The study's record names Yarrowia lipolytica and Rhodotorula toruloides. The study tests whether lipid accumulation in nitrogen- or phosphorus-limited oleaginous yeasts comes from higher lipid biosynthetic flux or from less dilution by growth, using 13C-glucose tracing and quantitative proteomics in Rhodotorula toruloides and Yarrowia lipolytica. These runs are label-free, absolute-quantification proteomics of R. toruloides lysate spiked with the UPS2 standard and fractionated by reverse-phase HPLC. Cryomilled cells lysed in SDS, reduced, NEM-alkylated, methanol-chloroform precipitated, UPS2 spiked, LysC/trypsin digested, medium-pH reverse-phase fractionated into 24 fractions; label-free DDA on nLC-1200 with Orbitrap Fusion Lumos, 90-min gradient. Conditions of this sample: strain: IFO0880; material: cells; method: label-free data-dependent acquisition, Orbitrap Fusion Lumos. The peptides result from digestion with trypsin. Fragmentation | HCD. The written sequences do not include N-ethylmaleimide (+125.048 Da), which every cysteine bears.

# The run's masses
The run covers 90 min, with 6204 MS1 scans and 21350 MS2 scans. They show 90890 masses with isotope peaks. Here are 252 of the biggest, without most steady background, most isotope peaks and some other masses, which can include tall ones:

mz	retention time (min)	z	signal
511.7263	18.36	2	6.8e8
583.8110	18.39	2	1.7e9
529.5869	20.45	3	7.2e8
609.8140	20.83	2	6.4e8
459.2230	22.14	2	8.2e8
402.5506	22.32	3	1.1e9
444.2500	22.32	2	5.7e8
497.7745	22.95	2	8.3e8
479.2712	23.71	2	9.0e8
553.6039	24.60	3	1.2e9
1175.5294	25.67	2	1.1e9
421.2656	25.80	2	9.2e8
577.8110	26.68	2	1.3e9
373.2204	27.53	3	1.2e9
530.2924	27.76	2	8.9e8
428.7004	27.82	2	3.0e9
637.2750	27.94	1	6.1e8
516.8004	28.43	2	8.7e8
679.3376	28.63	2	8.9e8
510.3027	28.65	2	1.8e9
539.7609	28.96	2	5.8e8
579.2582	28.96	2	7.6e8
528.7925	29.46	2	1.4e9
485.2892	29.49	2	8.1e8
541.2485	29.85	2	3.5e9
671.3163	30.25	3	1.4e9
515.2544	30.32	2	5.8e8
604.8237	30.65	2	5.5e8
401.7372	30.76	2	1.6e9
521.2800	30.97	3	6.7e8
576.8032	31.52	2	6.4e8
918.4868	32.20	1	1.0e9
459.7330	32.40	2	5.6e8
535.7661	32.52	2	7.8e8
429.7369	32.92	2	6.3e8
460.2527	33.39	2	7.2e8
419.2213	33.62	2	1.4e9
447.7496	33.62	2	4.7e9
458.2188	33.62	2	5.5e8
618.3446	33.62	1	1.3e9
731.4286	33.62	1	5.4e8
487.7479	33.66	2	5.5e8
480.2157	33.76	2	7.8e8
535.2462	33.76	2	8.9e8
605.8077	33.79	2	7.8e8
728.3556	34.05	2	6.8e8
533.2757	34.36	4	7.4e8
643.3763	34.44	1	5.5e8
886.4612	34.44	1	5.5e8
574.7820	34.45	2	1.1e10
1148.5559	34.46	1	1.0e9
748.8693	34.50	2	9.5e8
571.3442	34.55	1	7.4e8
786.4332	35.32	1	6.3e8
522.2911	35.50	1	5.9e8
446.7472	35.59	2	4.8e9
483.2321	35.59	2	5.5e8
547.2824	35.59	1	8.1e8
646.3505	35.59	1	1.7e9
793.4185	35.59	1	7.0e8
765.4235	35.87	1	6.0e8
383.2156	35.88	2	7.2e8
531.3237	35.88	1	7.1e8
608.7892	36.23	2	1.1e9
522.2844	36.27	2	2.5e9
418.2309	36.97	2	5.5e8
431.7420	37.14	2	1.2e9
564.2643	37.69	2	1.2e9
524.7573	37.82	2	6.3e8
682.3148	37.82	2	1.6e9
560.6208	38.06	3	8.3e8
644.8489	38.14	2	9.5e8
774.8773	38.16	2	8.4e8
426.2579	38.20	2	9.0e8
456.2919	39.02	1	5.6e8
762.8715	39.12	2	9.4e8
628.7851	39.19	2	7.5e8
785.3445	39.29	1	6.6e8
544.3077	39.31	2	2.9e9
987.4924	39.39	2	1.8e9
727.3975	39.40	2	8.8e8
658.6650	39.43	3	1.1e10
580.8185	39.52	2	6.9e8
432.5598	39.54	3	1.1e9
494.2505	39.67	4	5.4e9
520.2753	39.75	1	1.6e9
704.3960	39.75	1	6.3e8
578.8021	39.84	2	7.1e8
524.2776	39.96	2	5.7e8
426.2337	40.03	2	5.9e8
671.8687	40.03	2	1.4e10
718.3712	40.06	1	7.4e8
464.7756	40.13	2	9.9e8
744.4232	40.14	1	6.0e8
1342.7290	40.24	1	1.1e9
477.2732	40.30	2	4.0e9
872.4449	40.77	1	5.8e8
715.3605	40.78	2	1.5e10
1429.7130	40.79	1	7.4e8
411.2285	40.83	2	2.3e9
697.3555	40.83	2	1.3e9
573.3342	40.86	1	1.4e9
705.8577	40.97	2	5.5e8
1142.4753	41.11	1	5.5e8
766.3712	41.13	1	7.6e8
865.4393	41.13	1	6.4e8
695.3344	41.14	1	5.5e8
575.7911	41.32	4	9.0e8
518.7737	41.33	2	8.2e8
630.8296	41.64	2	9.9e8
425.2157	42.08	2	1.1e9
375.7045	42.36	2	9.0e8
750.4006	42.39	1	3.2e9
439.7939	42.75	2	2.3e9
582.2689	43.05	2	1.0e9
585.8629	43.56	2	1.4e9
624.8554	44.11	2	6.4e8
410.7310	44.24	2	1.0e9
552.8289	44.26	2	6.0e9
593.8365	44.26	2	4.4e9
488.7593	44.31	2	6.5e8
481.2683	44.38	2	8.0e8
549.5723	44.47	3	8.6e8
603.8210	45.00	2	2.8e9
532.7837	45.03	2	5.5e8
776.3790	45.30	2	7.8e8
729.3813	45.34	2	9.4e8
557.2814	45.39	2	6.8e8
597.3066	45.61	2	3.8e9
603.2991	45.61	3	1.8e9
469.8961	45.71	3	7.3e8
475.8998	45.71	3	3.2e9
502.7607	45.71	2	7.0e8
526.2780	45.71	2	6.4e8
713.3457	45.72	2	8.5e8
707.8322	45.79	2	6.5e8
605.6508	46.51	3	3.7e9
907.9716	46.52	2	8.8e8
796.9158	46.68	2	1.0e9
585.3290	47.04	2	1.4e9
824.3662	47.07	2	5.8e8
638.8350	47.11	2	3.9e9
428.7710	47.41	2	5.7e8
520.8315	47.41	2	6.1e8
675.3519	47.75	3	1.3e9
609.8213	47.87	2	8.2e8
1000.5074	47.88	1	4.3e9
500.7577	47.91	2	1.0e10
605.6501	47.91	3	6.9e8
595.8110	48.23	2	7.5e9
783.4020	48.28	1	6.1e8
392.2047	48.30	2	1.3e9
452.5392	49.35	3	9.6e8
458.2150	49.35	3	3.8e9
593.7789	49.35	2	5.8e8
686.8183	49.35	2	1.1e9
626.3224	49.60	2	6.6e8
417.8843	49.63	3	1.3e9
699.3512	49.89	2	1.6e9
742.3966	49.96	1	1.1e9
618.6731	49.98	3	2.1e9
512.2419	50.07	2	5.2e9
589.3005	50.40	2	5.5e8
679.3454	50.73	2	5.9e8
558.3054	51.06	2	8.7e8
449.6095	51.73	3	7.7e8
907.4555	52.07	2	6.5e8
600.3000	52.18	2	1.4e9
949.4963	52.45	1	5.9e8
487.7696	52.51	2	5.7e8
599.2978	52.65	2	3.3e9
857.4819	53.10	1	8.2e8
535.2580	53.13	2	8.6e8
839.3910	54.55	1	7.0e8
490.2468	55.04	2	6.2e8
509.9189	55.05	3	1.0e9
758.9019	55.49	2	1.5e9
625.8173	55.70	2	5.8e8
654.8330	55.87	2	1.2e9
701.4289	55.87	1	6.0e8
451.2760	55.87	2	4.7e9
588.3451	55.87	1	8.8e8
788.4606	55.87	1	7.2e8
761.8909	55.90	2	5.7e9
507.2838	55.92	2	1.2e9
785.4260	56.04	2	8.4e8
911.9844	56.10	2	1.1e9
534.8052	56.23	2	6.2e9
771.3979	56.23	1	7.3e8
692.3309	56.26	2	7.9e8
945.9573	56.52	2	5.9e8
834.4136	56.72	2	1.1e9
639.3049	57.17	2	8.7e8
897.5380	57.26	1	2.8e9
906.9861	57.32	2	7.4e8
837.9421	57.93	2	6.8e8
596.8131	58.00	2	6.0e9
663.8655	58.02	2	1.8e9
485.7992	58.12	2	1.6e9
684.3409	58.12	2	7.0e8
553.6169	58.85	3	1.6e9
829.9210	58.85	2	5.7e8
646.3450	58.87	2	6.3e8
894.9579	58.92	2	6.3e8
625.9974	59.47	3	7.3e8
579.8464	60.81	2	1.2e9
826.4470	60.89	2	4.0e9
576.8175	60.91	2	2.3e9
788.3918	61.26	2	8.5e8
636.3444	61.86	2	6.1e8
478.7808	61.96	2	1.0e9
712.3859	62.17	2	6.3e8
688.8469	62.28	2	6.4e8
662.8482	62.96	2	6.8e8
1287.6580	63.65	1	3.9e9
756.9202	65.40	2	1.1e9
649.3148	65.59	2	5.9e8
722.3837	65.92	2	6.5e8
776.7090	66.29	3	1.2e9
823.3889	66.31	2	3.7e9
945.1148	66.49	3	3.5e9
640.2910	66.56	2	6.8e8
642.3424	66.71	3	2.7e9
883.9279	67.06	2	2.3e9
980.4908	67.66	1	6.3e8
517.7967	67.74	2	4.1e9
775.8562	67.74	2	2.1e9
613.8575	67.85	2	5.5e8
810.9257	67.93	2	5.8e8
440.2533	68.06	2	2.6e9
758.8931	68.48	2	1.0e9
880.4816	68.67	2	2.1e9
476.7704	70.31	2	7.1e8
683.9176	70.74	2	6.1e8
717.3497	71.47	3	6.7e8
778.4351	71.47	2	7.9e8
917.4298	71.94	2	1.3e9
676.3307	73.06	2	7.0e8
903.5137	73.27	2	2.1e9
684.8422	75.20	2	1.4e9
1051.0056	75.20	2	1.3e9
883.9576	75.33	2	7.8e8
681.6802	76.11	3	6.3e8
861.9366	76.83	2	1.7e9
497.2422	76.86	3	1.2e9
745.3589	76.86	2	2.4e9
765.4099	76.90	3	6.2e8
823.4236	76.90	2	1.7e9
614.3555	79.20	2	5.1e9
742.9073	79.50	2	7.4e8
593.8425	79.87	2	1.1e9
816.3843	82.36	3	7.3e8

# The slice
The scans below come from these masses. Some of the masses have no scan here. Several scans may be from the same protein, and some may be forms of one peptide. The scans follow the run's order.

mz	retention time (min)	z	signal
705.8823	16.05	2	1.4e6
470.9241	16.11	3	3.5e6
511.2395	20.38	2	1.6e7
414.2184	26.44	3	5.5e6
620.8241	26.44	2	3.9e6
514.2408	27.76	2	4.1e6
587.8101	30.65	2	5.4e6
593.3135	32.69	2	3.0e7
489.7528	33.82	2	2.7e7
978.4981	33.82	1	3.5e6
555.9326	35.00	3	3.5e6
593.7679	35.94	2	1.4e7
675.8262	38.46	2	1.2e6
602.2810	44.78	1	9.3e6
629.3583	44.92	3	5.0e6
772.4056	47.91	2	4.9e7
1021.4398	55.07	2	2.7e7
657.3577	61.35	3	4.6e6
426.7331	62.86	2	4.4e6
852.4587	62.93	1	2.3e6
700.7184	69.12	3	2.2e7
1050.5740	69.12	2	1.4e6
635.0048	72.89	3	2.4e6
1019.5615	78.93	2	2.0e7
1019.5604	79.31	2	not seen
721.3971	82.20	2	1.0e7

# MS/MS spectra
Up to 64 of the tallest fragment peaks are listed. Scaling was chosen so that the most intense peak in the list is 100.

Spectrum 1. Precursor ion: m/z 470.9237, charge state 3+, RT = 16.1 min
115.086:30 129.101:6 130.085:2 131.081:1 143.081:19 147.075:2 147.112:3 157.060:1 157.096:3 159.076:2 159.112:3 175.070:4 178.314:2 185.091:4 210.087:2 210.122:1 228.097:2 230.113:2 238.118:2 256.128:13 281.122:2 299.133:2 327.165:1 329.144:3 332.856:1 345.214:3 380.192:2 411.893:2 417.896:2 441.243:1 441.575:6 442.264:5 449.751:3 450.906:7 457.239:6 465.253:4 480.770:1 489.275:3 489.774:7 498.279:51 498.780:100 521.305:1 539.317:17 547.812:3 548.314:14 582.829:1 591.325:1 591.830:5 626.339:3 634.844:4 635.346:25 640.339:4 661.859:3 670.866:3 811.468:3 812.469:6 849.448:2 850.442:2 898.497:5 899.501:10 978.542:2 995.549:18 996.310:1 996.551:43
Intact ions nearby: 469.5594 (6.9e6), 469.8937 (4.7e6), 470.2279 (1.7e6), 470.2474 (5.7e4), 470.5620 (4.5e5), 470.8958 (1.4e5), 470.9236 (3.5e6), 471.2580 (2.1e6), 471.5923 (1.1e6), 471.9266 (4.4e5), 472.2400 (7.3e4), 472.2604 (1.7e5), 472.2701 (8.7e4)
Peak identities: y1 +K at 147.112; y3 +PT at 345.214; y4 +P at 442.264; y5 +P at 539.317; y8 +GSK at 811.468; y9 +S at 898.497; y9++ at 449.751; y10 +P at 995.549; y10++ at 498.279; y11++ +V at 547.812; y12++ +S at 591.325; y13++ +S at 634.844; b2 +AA at 143.081; b3 +S at 230.113; y1-H2O at 129.101; y1-NH3 at 130.085; y5-H2O at 521.305; y9-NH3++ at 441.243; y10-H2O++ at 489.275; b4-H2O at 299.133; a2 at 115.086; internal PSGS at 329.144; internal PSGSK at 457.239
Peptide: AASSVPSGSKPPPTK, probability 99%

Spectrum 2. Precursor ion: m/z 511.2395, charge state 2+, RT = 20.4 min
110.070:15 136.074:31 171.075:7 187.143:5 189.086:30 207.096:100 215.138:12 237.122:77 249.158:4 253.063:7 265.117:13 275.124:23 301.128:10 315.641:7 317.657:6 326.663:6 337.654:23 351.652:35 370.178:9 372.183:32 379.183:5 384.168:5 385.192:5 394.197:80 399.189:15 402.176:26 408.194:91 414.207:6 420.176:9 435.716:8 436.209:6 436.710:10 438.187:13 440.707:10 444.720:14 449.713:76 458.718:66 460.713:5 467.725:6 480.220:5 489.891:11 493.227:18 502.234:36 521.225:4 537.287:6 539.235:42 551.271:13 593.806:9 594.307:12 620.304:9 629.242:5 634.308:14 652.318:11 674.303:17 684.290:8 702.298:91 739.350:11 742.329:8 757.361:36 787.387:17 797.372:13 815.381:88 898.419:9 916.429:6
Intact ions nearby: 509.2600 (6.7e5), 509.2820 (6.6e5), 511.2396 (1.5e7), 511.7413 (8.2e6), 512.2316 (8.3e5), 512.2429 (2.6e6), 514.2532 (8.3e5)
Peak identities: y2 +TS at 207.096; y5 +HYL at 620.304; y6 +H at 757.361; y6++ at 379.183; y7++ +Y at 460.713; b2 +TY at 265.117; b3 +H at 402.176; b4 +H at 539.235; b5 +Y at 702.298; b5++ at 351.652; b6 +L at 815.381; b6++ at 408.194; b7 +T at 916.429; b7++ at 458.718; y2-H2O at 189.086; y6-H2O at 739.350; y6-H2O++ at 370.178; b3-H2O at 384.168; b4-H2O at 521.225; b5-H2O at 684.290; b6-H2O at 797.372; b6-H2O++ at 399.189; b7-H2O at 898.419; b7-H2O++ at 449.713; a2 at 237.122; a5 at 674.303; a6 at 787.387; parent-H2O++ at 502.234; internal LT-CO at 187.143; internal LT at 215.138; internal HH at 275.124; internal YH at 301.128; internal YHH at 438.187; internal HHYL at 551.271; imm. H at 110.070; imm. Y at 136.074
Peptide: TYHHYLTS, probability 99%

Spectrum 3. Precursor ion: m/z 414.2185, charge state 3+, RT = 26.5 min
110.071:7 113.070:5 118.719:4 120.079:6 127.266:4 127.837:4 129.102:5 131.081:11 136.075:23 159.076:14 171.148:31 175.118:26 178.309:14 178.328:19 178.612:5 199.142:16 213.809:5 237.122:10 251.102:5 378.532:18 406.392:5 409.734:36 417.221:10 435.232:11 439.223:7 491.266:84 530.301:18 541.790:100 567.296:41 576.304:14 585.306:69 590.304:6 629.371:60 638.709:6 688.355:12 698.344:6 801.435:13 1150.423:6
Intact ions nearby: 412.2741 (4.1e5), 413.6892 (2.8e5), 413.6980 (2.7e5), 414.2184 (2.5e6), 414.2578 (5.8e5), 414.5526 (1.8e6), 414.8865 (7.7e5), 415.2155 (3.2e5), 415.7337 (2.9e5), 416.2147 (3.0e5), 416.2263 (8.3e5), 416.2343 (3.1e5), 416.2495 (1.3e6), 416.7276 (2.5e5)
Peak identities: y1 +R at 175.118; y3 +PY at 435.232; y6++ +LNR at 409.734; y7++ +Y at 491.266; y8++ +T at 541.790; y9++ +S at 585.306; b2 +AS at 159.076; y3-H2O at 417.221; y5-NH3 at 688.355; y6-NH3 at 801.435; y9-H2O++ at 576.304; a2 at 131.081; imm. Y at 136.075
Peptide: ASTYLNRPYR, probability 99%

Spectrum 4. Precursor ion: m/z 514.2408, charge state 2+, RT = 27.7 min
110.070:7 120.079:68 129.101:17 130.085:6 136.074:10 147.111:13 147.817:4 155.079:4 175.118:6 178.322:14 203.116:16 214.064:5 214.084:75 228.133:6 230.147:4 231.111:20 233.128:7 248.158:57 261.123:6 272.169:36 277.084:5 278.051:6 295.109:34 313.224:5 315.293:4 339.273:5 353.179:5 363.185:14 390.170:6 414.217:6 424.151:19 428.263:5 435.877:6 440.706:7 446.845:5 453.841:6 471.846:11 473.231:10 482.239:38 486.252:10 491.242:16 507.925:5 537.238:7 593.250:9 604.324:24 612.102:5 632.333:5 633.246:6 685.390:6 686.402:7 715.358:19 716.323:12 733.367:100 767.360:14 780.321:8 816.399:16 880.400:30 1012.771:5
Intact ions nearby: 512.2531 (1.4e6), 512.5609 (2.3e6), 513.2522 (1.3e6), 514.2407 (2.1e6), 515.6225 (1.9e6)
Peak identities: y1 +K at 147.111; y2 +T at 248.158; y3 +D at 363.185; y4 +Q at 491.242; y5 +L at 604.324; y6 +E at 733.367; y7 +M[Oxidation] at 880.400; y7++ at 440.706; b2 +FM[Oxidation] at 295.109; b3 +E at 424.151; b4 +L at 537.238; b6 +QD at 780.321; y1-H2O at 129.101; y1-NH3 at 130.085; y2-H2O at 230.147; y4-H2O at 473.231; y6-H2O at 715.358; y7-CH4SO at 816.399; b2-CH4SO at 231.111; b6-CH4SO at 716.323; parent-CH4SO++ at 482.239; internal M[Oxidation]E at 277.084; imm. F at 120.079
Peptide: FM[Oxidation]ELQDTK, probability 99%

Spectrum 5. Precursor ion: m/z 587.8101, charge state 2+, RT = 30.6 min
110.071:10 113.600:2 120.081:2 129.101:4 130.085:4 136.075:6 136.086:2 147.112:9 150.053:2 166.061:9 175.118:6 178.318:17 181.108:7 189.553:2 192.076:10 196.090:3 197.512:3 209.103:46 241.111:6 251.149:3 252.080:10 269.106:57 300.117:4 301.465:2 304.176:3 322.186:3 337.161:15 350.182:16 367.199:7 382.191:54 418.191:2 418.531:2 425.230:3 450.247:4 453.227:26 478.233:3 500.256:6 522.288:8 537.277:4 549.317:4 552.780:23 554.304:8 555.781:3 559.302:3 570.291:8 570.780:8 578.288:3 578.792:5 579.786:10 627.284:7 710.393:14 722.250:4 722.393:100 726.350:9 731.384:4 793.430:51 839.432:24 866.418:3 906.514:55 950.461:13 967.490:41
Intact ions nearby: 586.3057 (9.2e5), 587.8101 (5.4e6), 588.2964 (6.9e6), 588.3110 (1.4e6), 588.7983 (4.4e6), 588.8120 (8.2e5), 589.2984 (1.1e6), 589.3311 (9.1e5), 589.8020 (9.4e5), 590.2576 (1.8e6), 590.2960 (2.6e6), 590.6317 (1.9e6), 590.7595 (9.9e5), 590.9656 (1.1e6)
Peak identities: y1 +R at 175.118; y5 at 554.304; y7 +PA at 722.393; y8 +A at 793.430; y9 +L at 906.514; y10++ +H at 522.288; b2 +MH at 269.106; b3 +L at 382.191; b4 +A at 453.227; y5-NH3 at 537.277; a2 at 241.111; a4 at 425.230; internal HL at 251.149; internal HLA at 322.186; imm. H at 110.071
Peptide: MHLAPAPPGQR, probability 99%
Probable second peptide in the scan: AHQLVMEGYK (2+, m/z 588.30): y1 at 147.112; b2 at 209.103; b3 at 337.161; y3 at 367.199; b4 at 450.247; b5 at 549.317; y5 at 627.284; y6 at 726.350; y7 at 839.432; b8 at 866.418; y8 at 967.490

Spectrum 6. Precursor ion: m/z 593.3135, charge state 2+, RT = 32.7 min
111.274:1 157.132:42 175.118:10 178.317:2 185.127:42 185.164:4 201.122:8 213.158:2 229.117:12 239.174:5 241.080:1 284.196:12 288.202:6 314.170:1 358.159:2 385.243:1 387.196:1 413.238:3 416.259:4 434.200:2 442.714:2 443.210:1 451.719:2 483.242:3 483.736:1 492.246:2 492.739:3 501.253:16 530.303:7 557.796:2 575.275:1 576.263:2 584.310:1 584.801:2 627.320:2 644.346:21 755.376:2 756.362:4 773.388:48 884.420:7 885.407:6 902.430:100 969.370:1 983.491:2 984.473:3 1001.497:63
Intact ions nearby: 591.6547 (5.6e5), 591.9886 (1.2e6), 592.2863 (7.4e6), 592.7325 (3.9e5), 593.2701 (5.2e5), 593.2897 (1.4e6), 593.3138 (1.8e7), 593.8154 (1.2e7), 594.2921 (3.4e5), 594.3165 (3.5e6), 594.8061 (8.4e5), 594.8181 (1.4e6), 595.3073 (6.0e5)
Peak identities: y1 +R at 175.118; y2 +L at 288.202; y3 +Q at 416.259; y4 +N at 530.303; y5 +N at 644.346; y6 +E at 773.388; y6++ at 387.196; y7 +E at 902.430; y7++ at 451.719; y8 +V at 1001.497; y8++ at 501.253; y9++ +L at 557.796; b2 +AL at 185.127; b3 +V at 284.196; b4 +E at 413.238; y5-NH3 at 627.320; y6-H2O at 755.376; y6-NH3 at 756.362; y7-H2O at 884.420; y7-NH3 at 885.407; y7-H2O++ at 442.714; y7-NH3++ at 443.210; y8-H2O at 983.491; y8-NH3 at 984.473; y8-H2O++ at 492.246; y8-NH3++ at 492.739; a2 at 157.132; a4 at 385.243; parent-H2O++ at 584.310; parent-NH3++ at 584.801; internal LV-CO at 185.164; internal VE-CO at 201.122; internal LV at 213.158; internal VE at 229.117; internal VEE at 358.159
Peptide: ALVEENNQLR, probability 99%

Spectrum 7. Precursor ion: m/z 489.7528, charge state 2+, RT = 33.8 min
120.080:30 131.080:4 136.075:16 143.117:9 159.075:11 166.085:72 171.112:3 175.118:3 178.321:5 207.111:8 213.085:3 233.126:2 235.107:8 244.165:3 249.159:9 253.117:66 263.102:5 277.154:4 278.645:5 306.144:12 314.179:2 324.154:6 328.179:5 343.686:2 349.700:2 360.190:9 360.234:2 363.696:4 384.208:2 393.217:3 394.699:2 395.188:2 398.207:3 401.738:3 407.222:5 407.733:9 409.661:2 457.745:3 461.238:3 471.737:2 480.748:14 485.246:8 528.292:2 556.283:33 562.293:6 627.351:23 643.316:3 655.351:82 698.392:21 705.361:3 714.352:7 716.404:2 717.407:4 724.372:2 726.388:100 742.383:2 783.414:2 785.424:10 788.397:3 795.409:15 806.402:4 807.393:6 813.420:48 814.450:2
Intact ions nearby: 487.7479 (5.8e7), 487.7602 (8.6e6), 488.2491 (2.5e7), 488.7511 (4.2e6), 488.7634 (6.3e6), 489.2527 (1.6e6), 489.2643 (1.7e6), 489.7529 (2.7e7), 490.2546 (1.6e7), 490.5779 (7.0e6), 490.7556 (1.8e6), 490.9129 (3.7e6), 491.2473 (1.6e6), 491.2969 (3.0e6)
Peak identities: y1 +F at 166.085; y2 +S at 253.117; y3 +A at 324.154; b4 at 485.246; b5 +A at 556.283; b5++ at 278.645; b6 +V at 655.351; b6++ at 328.179; b7 +A at 726.388; b7++ at 363.696; b8 +S at 813.420; y2-H2O at 235.107; y3-H2O at 306.144; b8-H2O at 795.409; b8-H2O++ at 398.207; a7 at 698.392; a8 at 785.424; parent-H2O++ at 480.748; internal AS-CO at 131.080; internal AV-CO at 143.117; internal AS at 159.075; internal AV at 171.112; imm. F at 120.080
Peptide: ARQEAVASF, probability 98%

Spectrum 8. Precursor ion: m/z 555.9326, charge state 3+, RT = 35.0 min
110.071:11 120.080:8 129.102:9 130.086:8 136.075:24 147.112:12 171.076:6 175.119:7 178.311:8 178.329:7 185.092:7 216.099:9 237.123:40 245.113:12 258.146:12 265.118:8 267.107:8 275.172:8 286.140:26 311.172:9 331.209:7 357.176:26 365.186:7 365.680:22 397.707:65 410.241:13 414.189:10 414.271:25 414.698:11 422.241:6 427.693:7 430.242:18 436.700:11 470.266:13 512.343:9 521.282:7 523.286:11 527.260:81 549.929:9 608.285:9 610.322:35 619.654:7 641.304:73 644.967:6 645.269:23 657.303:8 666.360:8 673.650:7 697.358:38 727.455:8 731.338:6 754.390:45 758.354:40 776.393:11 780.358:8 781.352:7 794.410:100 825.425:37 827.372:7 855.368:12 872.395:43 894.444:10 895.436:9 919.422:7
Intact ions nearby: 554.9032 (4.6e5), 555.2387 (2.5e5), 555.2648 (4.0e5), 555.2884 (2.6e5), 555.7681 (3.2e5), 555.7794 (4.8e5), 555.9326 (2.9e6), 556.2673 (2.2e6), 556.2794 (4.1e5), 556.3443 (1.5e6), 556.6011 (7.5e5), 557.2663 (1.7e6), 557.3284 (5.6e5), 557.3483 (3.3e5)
Peak identities: y1 +K at 147.112; y2 +Q at 275.172; y3 +F at 422.241; y4 +T at 523.286; y5 +S at 610.322; y6 +S at 697.358; y7 +P at 794.410; y7++ at 397.707; b2 +TY at 265.118; b5 +EHN at 645.269; b6 +L at 758.354; b7 +N at 872.395; b7++ at 436.700; y1-H2O at 129.102; y1-NH3 at 130.086; y2-NH3 at 258.146; y7-H2O at 776.393; b7-NH3 at 855.368; b7-H2O++ at 427.693; a2 at 237.123; parent-H2O+++ at 549.929; internal PS at 185.092; internal EH at 267.107; imm. H at 110.071; imm. F at 120.080; imm. Y at 136.075
Peptide: TYEHNLNPSSTFQK, probability 99%

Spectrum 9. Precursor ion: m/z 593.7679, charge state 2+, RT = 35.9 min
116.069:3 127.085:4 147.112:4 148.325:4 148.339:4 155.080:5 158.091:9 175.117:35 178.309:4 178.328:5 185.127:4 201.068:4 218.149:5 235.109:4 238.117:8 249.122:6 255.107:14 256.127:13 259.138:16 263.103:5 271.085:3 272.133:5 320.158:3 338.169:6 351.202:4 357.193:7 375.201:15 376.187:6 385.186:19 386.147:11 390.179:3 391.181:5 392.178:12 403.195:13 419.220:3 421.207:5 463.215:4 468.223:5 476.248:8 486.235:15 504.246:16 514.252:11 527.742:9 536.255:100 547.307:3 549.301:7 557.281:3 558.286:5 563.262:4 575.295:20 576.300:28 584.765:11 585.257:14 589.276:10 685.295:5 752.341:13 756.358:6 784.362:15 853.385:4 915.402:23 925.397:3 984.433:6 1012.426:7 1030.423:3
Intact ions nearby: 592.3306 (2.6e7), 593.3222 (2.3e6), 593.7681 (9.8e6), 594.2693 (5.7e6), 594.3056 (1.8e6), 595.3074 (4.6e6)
Peak identities: y1 +R at 175.117; y4 +SVC at 589.276; y5 +Y at 752.341; y6 +Y at 915.402; y7++ +R at 536.255; b2 +DR at 272.133; b5 +YYS at 685.295; b6 +V at 784.362; b7 +C at 1012.426; y1-NH3 at 158.091; y2-NH3 at 386.147; y7-NH3++ at 527.742; b2-NH3 at 255.107; parent-H2O++ at 584.765; parent-NH3++ at 585.257
Peptide: DRYYSVCR, probability 98%

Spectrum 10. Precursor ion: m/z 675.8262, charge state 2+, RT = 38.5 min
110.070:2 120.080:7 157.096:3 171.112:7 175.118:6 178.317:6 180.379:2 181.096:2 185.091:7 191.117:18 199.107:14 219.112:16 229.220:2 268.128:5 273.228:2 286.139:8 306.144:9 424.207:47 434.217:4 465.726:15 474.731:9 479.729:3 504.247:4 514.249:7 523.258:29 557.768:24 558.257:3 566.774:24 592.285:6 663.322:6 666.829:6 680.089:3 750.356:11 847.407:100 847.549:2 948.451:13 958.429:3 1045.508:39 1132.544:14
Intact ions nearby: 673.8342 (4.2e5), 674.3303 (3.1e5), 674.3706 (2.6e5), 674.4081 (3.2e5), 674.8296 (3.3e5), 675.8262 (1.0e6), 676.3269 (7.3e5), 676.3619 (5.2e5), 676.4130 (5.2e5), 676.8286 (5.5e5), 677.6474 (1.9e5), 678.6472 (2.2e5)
Peak identities: y1 +R at 175.118; y4 +GMA at 434.217; y6 +SA at 592.285; y7 +A at 663.322; y8 +S at 750.356; y9 +P at 847.407; y9++ at 424.207; y10 +T at 948.451; y10++ at 474.731; y11 +P at 1045.508; y11++ at 523.258; y12 +S at 1132.544; y12++ at 566.774; b2 +AF at 219.112; b3 +S at 306.144; b5 +PT at 504.247; y10-H2O++ at 465.726; y11-H2O++ at 514.249; y12-H2O++ at 557.768; y12-NH3++ at 558.257; a2 at 191.117; internal SP-CO at 157.096; internal PT-CO at 171.112; internal PT-H2O at 181.096; internal SP at 185.091; internal PT at 199.107; internal SPT-H2O at 268.128; internal SPT at 286.139; imm. F at 120.080
Peptide: AFSPTPSASAGMAR, probability 99%

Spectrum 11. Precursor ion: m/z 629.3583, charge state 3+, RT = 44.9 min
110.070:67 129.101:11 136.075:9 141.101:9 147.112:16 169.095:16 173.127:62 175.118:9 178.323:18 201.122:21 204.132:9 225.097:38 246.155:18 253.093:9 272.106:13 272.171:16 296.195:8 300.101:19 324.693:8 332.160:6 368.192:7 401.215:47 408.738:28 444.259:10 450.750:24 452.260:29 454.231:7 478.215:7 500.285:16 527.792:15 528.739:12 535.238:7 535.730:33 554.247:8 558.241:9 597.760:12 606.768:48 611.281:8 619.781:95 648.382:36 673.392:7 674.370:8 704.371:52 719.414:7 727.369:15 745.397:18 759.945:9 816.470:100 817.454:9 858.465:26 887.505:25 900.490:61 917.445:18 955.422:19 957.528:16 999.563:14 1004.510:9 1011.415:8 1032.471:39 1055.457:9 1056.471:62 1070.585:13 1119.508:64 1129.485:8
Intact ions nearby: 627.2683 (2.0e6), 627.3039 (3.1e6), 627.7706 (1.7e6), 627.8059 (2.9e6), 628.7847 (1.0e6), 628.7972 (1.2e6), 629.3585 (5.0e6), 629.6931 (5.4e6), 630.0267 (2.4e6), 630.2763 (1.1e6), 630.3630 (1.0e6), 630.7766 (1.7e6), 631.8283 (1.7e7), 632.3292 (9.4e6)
Peak identities: y1 +K at 147.112; y4 +PAH at 452.260; y6 +PV at 648.382; y6++ at 324.693; y7 +A at 719.414; y8 +P at 816.470; y8++ at 408.738; y9 +A at 887.505; y9++ at 444.259; y16++ at 759.945; b2 +AP at 169.095; b4 +AQ at 368.192; b8 at 704.371; b10 +PV at 900.490; b11 +V at 999.563; b12 +A at 1070.585; y1-H2O at 129.101; a2 at 141.101; internal PVV at 296.195; imm. H at 110.070
Peptide: APAQPAPAPVVAPAPVPAHK, probability 99%

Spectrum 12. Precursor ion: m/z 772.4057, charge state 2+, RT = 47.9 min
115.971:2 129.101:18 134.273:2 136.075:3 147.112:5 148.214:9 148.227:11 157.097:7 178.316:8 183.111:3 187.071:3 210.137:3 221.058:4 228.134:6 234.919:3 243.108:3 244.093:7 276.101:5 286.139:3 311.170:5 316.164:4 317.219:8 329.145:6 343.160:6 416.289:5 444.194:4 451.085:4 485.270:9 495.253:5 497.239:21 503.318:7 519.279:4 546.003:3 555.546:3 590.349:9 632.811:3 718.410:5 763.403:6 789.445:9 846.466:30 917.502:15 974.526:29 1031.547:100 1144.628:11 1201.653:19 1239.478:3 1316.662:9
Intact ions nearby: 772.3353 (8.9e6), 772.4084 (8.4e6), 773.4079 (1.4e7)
Peak identities: y1 +K at 147.112; y3 +GL at 317.219; y4 +V at 416.289; y5 +S at 503.318; y6 +S at 590.349; y7 +Q at 718.410; y8 +A at 789.445; y9 +G at 846.466; y10 +A at 917.502; y11 +G at 974.526; y12 +G at 1031.547; y13 +L at 1144.628; y14 +G at 1201.653; b2 +GV at 157.097; b3 +A at 228.134; b4 +D at 343.160; b6-H2O at 495.253; a2 at 129.101; parent-H2O++ at 763.403; internal AD at 187.071; internal GGAG at 243.108; internal ADG at 244.093; internal VAD at 286.139
Peptide: GVADGLGGAGAQSSVGLK, probability 99%

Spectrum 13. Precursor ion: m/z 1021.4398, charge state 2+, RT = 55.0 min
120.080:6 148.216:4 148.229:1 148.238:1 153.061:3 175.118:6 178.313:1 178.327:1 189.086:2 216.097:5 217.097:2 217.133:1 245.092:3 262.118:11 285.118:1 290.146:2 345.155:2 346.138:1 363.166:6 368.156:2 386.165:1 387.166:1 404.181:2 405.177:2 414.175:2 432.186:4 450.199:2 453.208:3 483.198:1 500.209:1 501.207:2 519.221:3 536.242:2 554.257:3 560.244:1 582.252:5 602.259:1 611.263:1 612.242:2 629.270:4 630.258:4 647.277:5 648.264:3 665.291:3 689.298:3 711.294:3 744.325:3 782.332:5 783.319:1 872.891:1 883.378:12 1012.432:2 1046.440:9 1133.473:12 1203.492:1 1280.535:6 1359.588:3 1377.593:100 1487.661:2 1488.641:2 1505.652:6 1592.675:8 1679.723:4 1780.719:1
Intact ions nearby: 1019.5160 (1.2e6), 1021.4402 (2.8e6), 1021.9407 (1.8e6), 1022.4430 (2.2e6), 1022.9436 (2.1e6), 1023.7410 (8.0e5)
Peak identities: y1 +R at 175.118; y2 +D at 290.146; y3 +Y at 453.208; y4 +E at 582.252; y5 +E at 711.294; y6 +A at 782.332; y7 +T at 883.378; y8 +Y at 1046.440; y9 +S at 1133.473; y10 +F at 1280.535; y11 +P at 1377.593; y11++ at 689.298; y12 +Q at 1505.652; y13 +S at 1592.675; y14 +S at 1679.723; b2 +FN at 262.118; b3 +T at 363.166; b4 +S at 450.199; b6 +SQ at 665.291; y11-H2O at 1359.588; b2-NH3 at 245.092; b3-H2O at 345.155; b3-NH3 at 346.138; b4-H2O at 432.186; b5-H2O at 519.221; b6-H2O at 647.277; b6-NH3 at 648.264; b7-H2O at 744.325; parent-H2O++ at 1012.432; internal TS at 189.086; internal NT at 216.097; imm. F at 120.080
Peptide: FNTSSQPFSYTAEEYDR, probability 99%

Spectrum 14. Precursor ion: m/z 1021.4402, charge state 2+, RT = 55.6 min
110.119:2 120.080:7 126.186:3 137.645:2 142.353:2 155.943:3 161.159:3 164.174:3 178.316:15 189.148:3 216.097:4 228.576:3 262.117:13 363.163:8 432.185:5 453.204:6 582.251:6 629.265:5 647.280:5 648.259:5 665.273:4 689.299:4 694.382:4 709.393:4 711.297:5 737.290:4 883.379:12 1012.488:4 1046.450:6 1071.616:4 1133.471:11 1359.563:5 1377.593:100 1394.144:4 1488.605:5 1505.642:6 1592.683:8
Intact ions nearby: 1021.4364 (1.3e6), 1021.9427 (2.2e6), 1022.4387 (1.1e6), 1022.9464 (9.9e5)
The same precursor as scan 13. Recurring here: that scan's y5, y7, y8, y9, y11, y11++, y12 and y13.
Peak identities: y3 +YDR at 453.204; y4 +E at 582.251; y5 +E at 711.297; y7 +TA at 883.379; y8 +Y at 1046.450; y9 +S at 1133.471; y11 +PF at 1377.593; y11++ at 689.299; y12 +Q at 1505.642; y13 +S at 1592.683; b2 +FN at 262.117; b3 +T at 363.163; y11-H2O at 1359.563; y12-NH3 at 1488.605; b4-H2O at 432.185; b6-H2O at 647.280; b6-NH3 at 648.259; internal NT at 216.097; imm. F at 120.080
Peptide: FNTSSQPFSYTAEEYDR, probability 99%

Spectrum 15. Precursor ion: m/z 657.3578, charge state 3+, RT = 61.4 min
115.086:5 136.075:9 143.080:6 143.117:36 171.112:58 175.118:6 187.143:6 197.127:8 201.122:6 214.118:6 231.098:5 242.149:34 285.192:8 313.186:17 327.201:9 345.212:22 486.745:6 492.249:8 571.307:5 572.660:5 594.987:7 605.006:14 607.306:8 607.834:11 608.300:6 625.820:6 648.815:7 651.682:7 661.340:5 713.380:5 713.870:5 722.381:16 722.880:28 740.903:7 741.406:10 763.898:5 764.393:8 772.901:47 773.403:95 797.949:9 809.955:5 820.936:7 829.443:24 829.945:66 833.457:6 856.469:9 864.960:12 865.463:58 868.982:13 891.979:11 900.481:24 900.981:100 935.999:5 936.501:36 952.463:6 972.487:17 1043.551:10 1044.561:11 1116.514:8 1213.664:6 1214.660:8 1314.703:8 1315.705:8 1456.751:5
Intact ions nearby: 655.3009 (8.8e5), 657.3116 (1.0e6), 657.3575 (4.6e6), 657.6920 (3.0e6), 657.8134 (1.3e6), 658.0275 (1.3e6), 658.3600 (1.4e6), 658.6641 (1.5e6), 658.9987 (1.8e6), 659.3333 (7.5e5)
Peak identities: y3 +PTK at 345.212; y4 +M[Oxidation] at 492.249; y9 at 1043.551; y11 +GL at 1213.664; y12 +T at 1314.703; y13++ +E at 722.381; y14++ +T at 772.901; y15++ +L at 829.443; y16++ +A at 864.960; y17++ +A at 900.481; y18++ +A at 935.999; b2 +VA at 171.112; b3 +A at 242.149; b4 +A at 313.186; y3-H2O at 327.201; y13-H2O++ at 713.380; y13-NH3++ at 713.870; y14-CH4SO++ at 740.903; y14-H2O++ at 763.898; y14-NH3++ at 764.393; y15-NH3++ at 820.936; y17-NH3++ at 891.979; a2 at 143.117; a4 at 285.192; parent-NH3+++ at 651.682; internal AAA at 214.118; y14-CH4SO++ iso1 at 741.406; y9 iso1 at 1044.561; y11 iso1 at 1214.660; y12 iso1 at 1315.705
Peptide: VAAALTETGLSTHLIM[Oxidation]PTK, probability 99%

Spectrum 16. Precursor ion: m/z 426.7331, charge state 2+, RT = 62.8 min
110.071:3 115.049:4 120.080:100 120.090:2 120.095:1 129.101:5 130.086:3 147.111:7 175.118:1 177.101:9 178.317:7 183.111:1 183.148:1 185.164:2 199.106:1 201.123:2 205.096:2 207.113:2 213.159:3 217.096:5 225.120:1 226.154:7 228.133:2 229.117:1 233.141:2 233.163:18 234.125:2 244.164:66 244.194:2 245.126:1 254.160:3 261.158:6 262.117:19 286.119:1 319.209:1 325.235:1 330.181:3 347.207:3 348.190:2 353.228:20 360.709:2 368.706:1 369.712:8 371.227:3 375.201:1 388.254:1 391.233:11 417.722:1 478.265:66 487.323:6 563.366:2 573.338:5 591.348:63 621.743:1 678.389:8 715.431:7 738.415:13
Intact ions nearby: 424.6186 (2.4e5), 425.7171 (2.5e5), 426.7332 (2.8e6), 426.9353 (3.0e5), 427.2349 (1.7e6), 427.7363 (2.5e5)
Peak identities: y1 +K at 147.111; y2 +P at 244.164; y3 +F at 391.233; y4 +S at 478.265; y5 +L at 591.348; y6 +F at 738.415; y6++ at 369.712; b2 +GG at 115.049; b3 +F at 262.117; b4 +L at 375.201; y1-H2O at 129.101; y1-NH3 at 130.086; y2-H2O at 226.154; y5-H2O at 573.338; y6-H2O++ at 360.709; a3 at 234.125; a4 at 347.207; parent-H2O++ at 417.722; internal GF-CO at 177.101; internal LS-H2O at 183.111; internal LS at 201.123; internal GF at 205.096; internal FL-CO at 233.163; internal FP at 245.126; internal FL at 261.158; internal FLS-H2O at 330.181; internal FLS at 348.190; imm. F at 120.080
Peptide: GGFLSFPK, probability 95%

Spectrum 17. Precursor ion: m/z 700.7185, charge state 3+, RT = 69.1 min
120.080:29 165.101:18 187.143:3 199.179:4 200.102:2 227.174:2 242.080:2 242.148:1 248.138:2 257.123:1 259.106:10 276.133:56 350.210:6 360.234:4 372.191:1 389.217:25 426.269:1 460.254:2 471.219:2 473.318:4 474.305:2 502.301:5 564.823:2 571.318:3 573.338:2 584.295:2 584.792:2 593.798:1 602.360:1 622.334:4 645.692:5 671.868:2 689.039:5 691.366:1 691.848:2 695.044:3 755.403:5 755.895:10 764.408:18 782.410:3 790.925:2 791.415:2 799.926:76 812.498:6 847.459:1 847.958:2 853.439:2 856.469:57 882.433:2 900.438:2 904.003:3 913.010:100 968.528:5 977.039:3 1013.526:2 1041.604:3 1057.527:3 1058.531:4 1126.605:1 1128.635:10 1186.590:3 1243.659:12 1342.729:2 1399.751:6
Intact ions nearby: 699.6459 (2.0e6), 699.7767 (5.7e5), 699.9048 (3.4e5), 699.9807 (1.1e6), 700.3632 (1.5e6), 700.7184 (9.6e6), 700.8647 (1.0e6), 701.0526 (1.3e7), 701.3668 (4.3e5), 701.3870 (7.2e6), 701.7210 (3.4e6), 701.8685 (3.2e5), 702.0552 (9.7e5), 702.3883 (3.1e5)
Peak identities: y3 +GRK at 360.234; y4 +L at 473.318; y5 +E at 602.360; y6++ +P at 350.210; y7 +L at 812.498; y9 +QT at 1041.604; y10 +S at 1128.635; y10++ at 564.823; y11 +D at 1243.659; y11++ at 622.334; y12 +V at 1342.729; y12++ at 671.868; y13 +G at 1399.751; y14++ +Q at 764.408; y15++ +A at 799.926; y16++ +I at 856.469; y16+++ at 571.318; y17++ +L at 913.010; y18++ +Q at 977.039; b2 +FQ at 276.133; b3 +L at 389.217; b4 +I at 502.301; b5 +A at 573.338; y13-H2O++ at 691.366; y14-H2O++ at 755.403; y14-NH3++ at 755.895; y15-H2O++ at 790.925; y15-NH3++ at 791.415; y16-H2O++ at 847.459; y16-NH3++ at 847.958; y17-H2O++ at 904.003; b2-NH3 at 259.106; b3-NH3 at 372.191; a2 at 248.138; a4 at 474.305; parent-NH3+++ at 695.044; internal LI-CO at 199.179; internal AQ at 200.102; internal LI at 227.174; internal QL at 242.148; internal AQG at 257.123; internal QLIA at 426.269; imm. F at 120.080
Peptide: FQLIAQGVDSQTLPELGRK, probability 99%

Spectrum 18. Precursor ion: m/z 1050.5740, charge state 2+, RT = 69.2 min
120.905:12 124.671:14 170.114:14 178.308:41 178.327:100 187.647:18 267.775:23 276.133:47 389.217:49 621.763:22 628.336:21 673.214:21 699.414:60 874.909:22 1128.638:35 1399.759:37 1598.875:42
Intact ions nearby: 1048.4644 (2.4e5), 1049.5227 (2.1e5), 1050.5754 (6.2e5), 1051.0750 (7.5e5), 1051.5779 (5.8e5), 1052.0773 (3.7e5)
The same neutral mass as scan 17, at another charge and at about the same time. The peaks in common include that scan's b2, b3, y10 and y13.
Peak identities: y6 at 699.414; y10 at 1128.638; y13 +GVD at 1399.759; y15 +AQ at 1598.875; b2 +FQ at 276.133; b3 +L at 389.217
Peptide: FQLIAQGVDSQTLPELGRK, probability 90%

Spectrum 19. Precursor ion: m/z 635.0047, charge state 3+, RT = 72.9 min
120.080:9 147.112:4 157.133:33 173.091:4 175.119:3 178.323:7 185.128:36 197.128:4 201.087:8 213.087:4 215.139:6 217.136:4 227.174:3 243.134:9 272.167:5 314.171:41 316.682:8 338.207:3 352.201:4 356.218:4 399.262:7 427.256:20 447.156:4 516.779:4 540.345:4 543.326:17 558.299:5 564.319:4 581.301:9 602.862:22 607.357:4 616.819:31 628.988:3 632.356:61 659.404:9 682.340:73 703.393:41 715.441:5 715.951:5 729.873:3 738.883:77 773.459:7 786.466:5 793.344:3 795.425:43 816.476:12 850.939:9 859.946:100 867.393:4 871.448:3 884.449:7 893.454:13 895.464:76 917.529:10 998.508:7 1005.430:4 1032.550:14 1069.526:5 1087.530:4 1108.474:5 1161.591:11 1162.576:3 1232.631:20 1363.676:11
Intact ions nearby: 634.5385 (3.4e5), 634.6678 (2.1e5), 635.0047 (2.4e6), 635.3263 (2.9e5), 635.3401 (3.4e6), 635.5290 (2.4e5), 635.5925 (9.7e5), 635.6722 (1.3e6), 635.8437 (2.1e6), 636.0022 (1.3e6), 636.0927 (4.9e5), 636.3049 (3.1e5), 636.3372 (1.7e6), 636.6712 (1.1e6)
Peak identities: y1 +K at 147.112; y5 at 632.356; y5++ at 316.682; y6 +A at 703.393; y6++ at 352.201; y7 +I at 816.476; y8 +T at 917.529; y9 +D at 1032.550; y9++ at 516.779; y10 +E at 1161.591; y10++ at 581.301; y11 +A at 1232.631; y11++ at 616.819; y12 +M at 1363.676; y12++ at 682.340; y13++ +L at 738.883; y14++ +L at 795.425; y15++ +E at 859.946; y16++ +A at 895.464; b2 +IA at 185.128; b3 +E at 314.171; b4 +L at 427.256; b5 +L at 540.345; b10 at 1087.530; y13-H2O++ at 729.873; y15-H2O++ at 850.939; b10-H2O at 1069.526; a2 at 157.133; a4 at 399.262; internal AE-CO at 173.091; internal TI-H2O at 197.128; internal AE at 201.087; internal TI at 215.139; internal LL at 227.174; internal EL at 243.134; internal ELL-H2O at 338.207; internal ELL at 356.218; internal MAED at 447.156
Peptide: IAELLMAEDTIAPMTRK, probability 99%

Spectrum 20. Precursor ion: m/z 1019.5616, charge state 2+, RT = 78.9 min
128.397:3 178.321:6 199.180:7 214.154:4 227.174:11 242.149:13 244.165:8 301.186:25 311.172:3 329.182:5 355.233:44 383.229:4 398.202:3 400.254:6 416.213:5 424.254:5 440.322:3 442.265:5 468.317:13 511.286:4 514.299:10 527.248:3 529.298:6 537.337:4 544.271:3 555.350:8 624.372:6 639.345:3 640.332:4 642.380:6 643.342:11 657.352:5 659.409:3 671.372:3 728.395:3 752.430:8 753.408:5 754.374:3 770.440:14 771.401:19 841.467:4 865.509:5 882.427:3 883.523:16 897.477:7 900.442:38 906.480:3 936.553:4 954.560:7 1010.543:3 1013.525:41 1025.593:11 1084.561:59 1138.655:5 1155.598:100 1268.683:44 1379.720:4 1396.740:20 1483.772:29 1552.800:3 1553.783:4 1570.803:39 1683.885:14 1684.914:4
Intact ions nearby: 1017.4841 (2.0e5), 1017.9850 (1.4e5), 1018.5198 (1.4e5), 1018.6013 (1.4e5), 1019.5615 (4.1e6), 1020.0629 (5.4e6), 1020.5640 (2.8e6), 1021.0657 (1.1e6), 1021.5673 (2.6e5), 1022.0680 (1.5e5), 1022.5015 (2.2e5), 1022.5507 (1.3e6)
Peak identities: y2 +PK at 244.165; y3 +G at 301.186; y4 +V at 400.254; y5 +N at 514.299; y6 +E at 643.342; y7 +Q at 771.401; y8 +E at 900.442; y9 +L at 1013.525; y10 +A at 1084.561; y11 +A at 1155.598; y12 +I at 1268.683; y13 +Q at 1396.740; y14 +S at 1483.772; y15 +S at 1570.803; y16 +L at 1683.885; y17++ +Q at 906.480; b2 +LL at 227.174; b3 +Q at 355.233; b4 +L at 468.317; b5 +S at 555.350; b6 +S at 642.380; b7 +Q at 770.440; b8 +I at 883.523; b9 +A at 954.560; b10 +A at 1025.593; y4-NH3 at 383.229; y7-NH3 at 754.374; y8-H2O at 882.427; y13-NH3 at 1379.720; y15-H2O at 1552.800; y15-NH3 at 1553.783; y17-H2O++ at 897.477; b5-H2O at 537.337; b6-H2O at 624.372; b7-H2O at 752.430; b7-NH3 at 753.408; b8-H2O at 865.509; b9-H2O at 936.553; a2 at 199.180; a4 at 440.322; internal LQ-CO at 214.154; internal LQ at 242.149; internal QLS-H2O at 311.172; internal QLS at 329.182; internal QLSS at 416.213; internal LQLS at 442.265
Peptide: LLQLSSQIAALEQENVGPK, probability 99%

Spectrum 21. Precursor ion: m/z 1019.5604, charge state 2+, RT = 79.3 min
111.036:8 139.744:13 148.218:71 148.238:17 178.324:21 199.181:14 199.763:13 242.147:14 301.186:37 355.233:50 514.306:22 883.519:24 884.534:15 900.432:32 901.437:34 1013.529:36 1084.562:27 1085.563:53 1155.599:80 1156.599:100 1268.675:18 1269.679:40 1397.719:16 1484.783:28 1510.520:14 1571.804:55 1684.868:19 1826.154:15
Same precursor as scan 20 and at about the same time. The peaks in common include scan 20's b8, y3, y5, y8, y9, y10, y11 and y12.
Peak identities: y3 +GPK at 301.186; y5 +NV at 514.306; y8 +EQE at 900.432; y9 +L at 1013.529; y10 +A at 1084.562; y11 +A at 1155.599; y12 +I at 1268.675; b3 +LLQ at 355.233; b8 at 883.519; a2 at 199.181; y8 iso1 at 901.437; y11 iso1 at 1156.599
Peptide: LLQLSSQIAALEQENVGPK, probability 90%

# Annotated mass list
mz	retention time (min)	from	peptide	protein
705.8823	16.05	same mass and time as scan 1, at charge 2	AASSVPSGSKPPPTK	BY PROTMAP: gi|472585892|gb|EMS23434.1| Heat shock factor (HSF)-type transcription factor [Rhodosporidium toruloides NP11] gi|647395709|emb|CDR37350.1| RHTO0S02e13784g1_1 [Rhodosporidium toruloides] (A0A0K3CDQ5)
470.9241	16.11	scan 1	AASSVPSGSKPPPTK	BY PROTMAP: gi|472585892|gb|EMS23434.1| Heat shock factor (HSF)-type transcription factor [Rhodosporidium toruloides NP11] gi|647395709|emb|CDR37350.1| RHTO0S02e13784g1_1 [Rhodosporidium toruloides] (A0A0K3CDQ5)
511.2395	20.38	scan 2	TYHHYLTS	RNA recognition motif-type RNA-binding protein (A0A2T0AAF8)
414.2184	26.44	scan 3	ASTYLNRPYR	RHTO0S07e05270g1_1 (A0A061AZB0)
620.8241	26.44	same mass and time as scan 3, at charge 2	ASTYLNRPYR	RHTO0S07e05270g1_1 (A0A061AZB0)
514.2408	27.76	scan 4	FM[Oxidation]ELQDTK	BY PROTMAP: gi|647401307|emb|CDR47456.1| RHTO0S14e03884g1_1 [Rhodosporidium toruloides] (A0A0K3C9T0)
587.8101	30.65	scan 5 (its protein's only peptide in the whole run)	MHLAPAPPGQR	protein-ribulosamine 3-kinase (A0A0K3CNR0) (rests on one peptide)
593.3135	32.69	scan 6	ALVEENNQLR	BY PROTMAP: gi|342321578|gb|EGU13511.1| Macrophage erythroblast attacher isoform 1 [Rhodotorula glutinis ATCC 204091] (A0A0K3CIZ2)
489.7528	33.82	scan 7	ARQEAVASF	SWR1-complex protein 4 (A0A0K3CK87)
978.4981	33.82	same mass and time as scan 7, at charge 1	ARQEAVASF	SWR1-complex protein 4 (A0A0K3CK87)
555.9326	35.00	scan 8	TYEHNLNPSSTFQK	BY PROTMAP: gi|342321578|gb|EGU13511.1| Macrophage erythroblast attacher isoform 1 [Rhodotorula glutinis ATCC 204091] (A0A0K3CIZ2)
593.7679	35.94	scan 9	DRYYSVCR	SWR1-complex protein 4 (A0A0K3CK87)
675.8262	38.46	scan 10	AFSPTPSASAGMAR	BY PROTMAP: gi|472585892|gb|EMS23434.1| Heat shock factor (HSF)-type transcription factor [Rhodosporidium toruloides NP11] gi|647395709|emb|CDR37350.1| RHTO0S02e13784g1_1 [Rhodosporidium toruloides] (A0A0K3CDQ5)
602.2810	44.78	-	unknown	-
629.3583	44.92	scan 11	APAQPAPAPVVAPAPVPAHK	BY PROTMAP: gi|472585892|gb|EMS23434.1| Heat shock factor (HSF)-type transcription factor [Rhodosporidium toruloides NP11] gi|647395709|emb|CDR37350.1| RHTO0S02e13784g1_1 [Rhodosporidium toruloides] (A0A0K3CDQ5)
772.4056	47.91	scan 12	GVADGLGGAGAQSSVGLK	BY PROTMAP: gi|647401307|emb|CDR47456.1| RHTO0S14e03884g1_1 [Rhodosporidium toruloides] (A0A0K3C9T0)
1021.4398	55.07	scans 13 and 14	FNTSSQPFSYTAEEYDR	SWR1-complex protein 4 (A0A0K3CK87)
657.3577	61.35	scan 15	VAAALTETGLSTHLIM[Oxidation]PTK	SWR1-complex protein 4 (A0A0K3CK87)
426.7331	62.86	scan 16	GGFLSFPK	RHTO0S07e05270g1_1 (A0A061AZB0)
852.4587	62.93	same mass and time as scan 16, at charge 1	GGFLSFPK	RHTO0S07e05270g1_1 (A0A061AZB0)
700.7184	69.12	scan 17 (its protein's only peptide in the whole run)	FQLIAQGVDSQTLPELGRK	Sec7 guanine nucleotide exchange factor (A0A2T0A0G0) (rests on one peptide)
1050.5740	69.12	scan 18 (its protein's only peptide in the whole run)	FQLIAQGVDSQTLPELGRK	Sec7 guanine nucleotide exchange factor (A0A2T0A0G0) (rests on one peptide)
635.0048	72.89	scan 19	IAELLMAEDTIAPMTRK	RNA recognition motif-type RNA-binding protein (A0A2T0AAF8)
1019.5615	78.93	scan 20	LLQLSSQIAALEQENVGPK	BY PROTMAP: gi|647401307|emb|CDR47456.1| RHTO0S14e03884g1_1 [Rhodosporidium toruloides] (A0A0K3C9T0)
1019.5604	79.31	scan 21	LLQLSSQIAALEQENVGPK	BY PROTMAP: gi|647401307|emb|CDR47456.1| RHTO0S14e03884g1_1 [Rhodosporidium toruloides] (A0A0K3C9T0)
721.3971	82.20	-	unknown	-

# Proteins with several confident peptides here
- Scans 1, 10 and 11: 3 peptides of BY PROTMAP: gi|472585892|gb|EMS23434.1| Heat shock factor (HSF)-type transcription factor [Rhodosporidium toruloides NP11] gi|647395709|emb|CDR37350.1| RHTO0S02e13784g1_1 [Rhodosporidium toruloides] (FGENESH: predicted gene_5.91, A0A0K3CDQ5). These scans cover residues 315-334, 687-701 and 1114-1127 of its 1345 residues.
- Scans 2 and 19: 2 peptides of RNA recognition motif-type RNA-binding protein (AAT19DRAFT_14009, A0A2T0AAF8). These scans cover residues 164-180 and 247-254 of its 366 residues.
- Scans 3 and 16: 2 peptides of RHTO0S07e05270g1_1 (RHTO0S_07e05270g, A0A061AZB0). These scans cover residues 210-217 and 305-314 of its 630 residues.
- Scans 4, 12, 20 and 21: 3 peptides of BY PROTMAP: gi|647401307|emb|CDR47456.1| RHTO0S14e03884g1_1 [Rhodosporidium toruloides] (FGENESH: predicted gene_2.658, A0A0K3C9T0). These scans cover residues 576-594, 669-676 and 864-881 of its 882 residues.
- Scans 6 and 8: 2 peptides of BY PROTMAP: gi|342321578|gb|EGU13511.1| Macrophage erythroblast attacher isoform 1 [Rhodotorula glutinis ATCC 204091] (FGENESH: predicted gene_8.176, A0A0K3CIZ2). These scans cover residues 37-50 and 617-626 of its 898 residues.
- Scans 7, 9, 13, 14 and 15: 4 peptides of SWR1-complex protein 4 (FGENESH: predicted gene_9.314, A0A0K3CK87). These scans cover residues 131-147, 193-200, 223-231 and 394-412 of its 493 residues.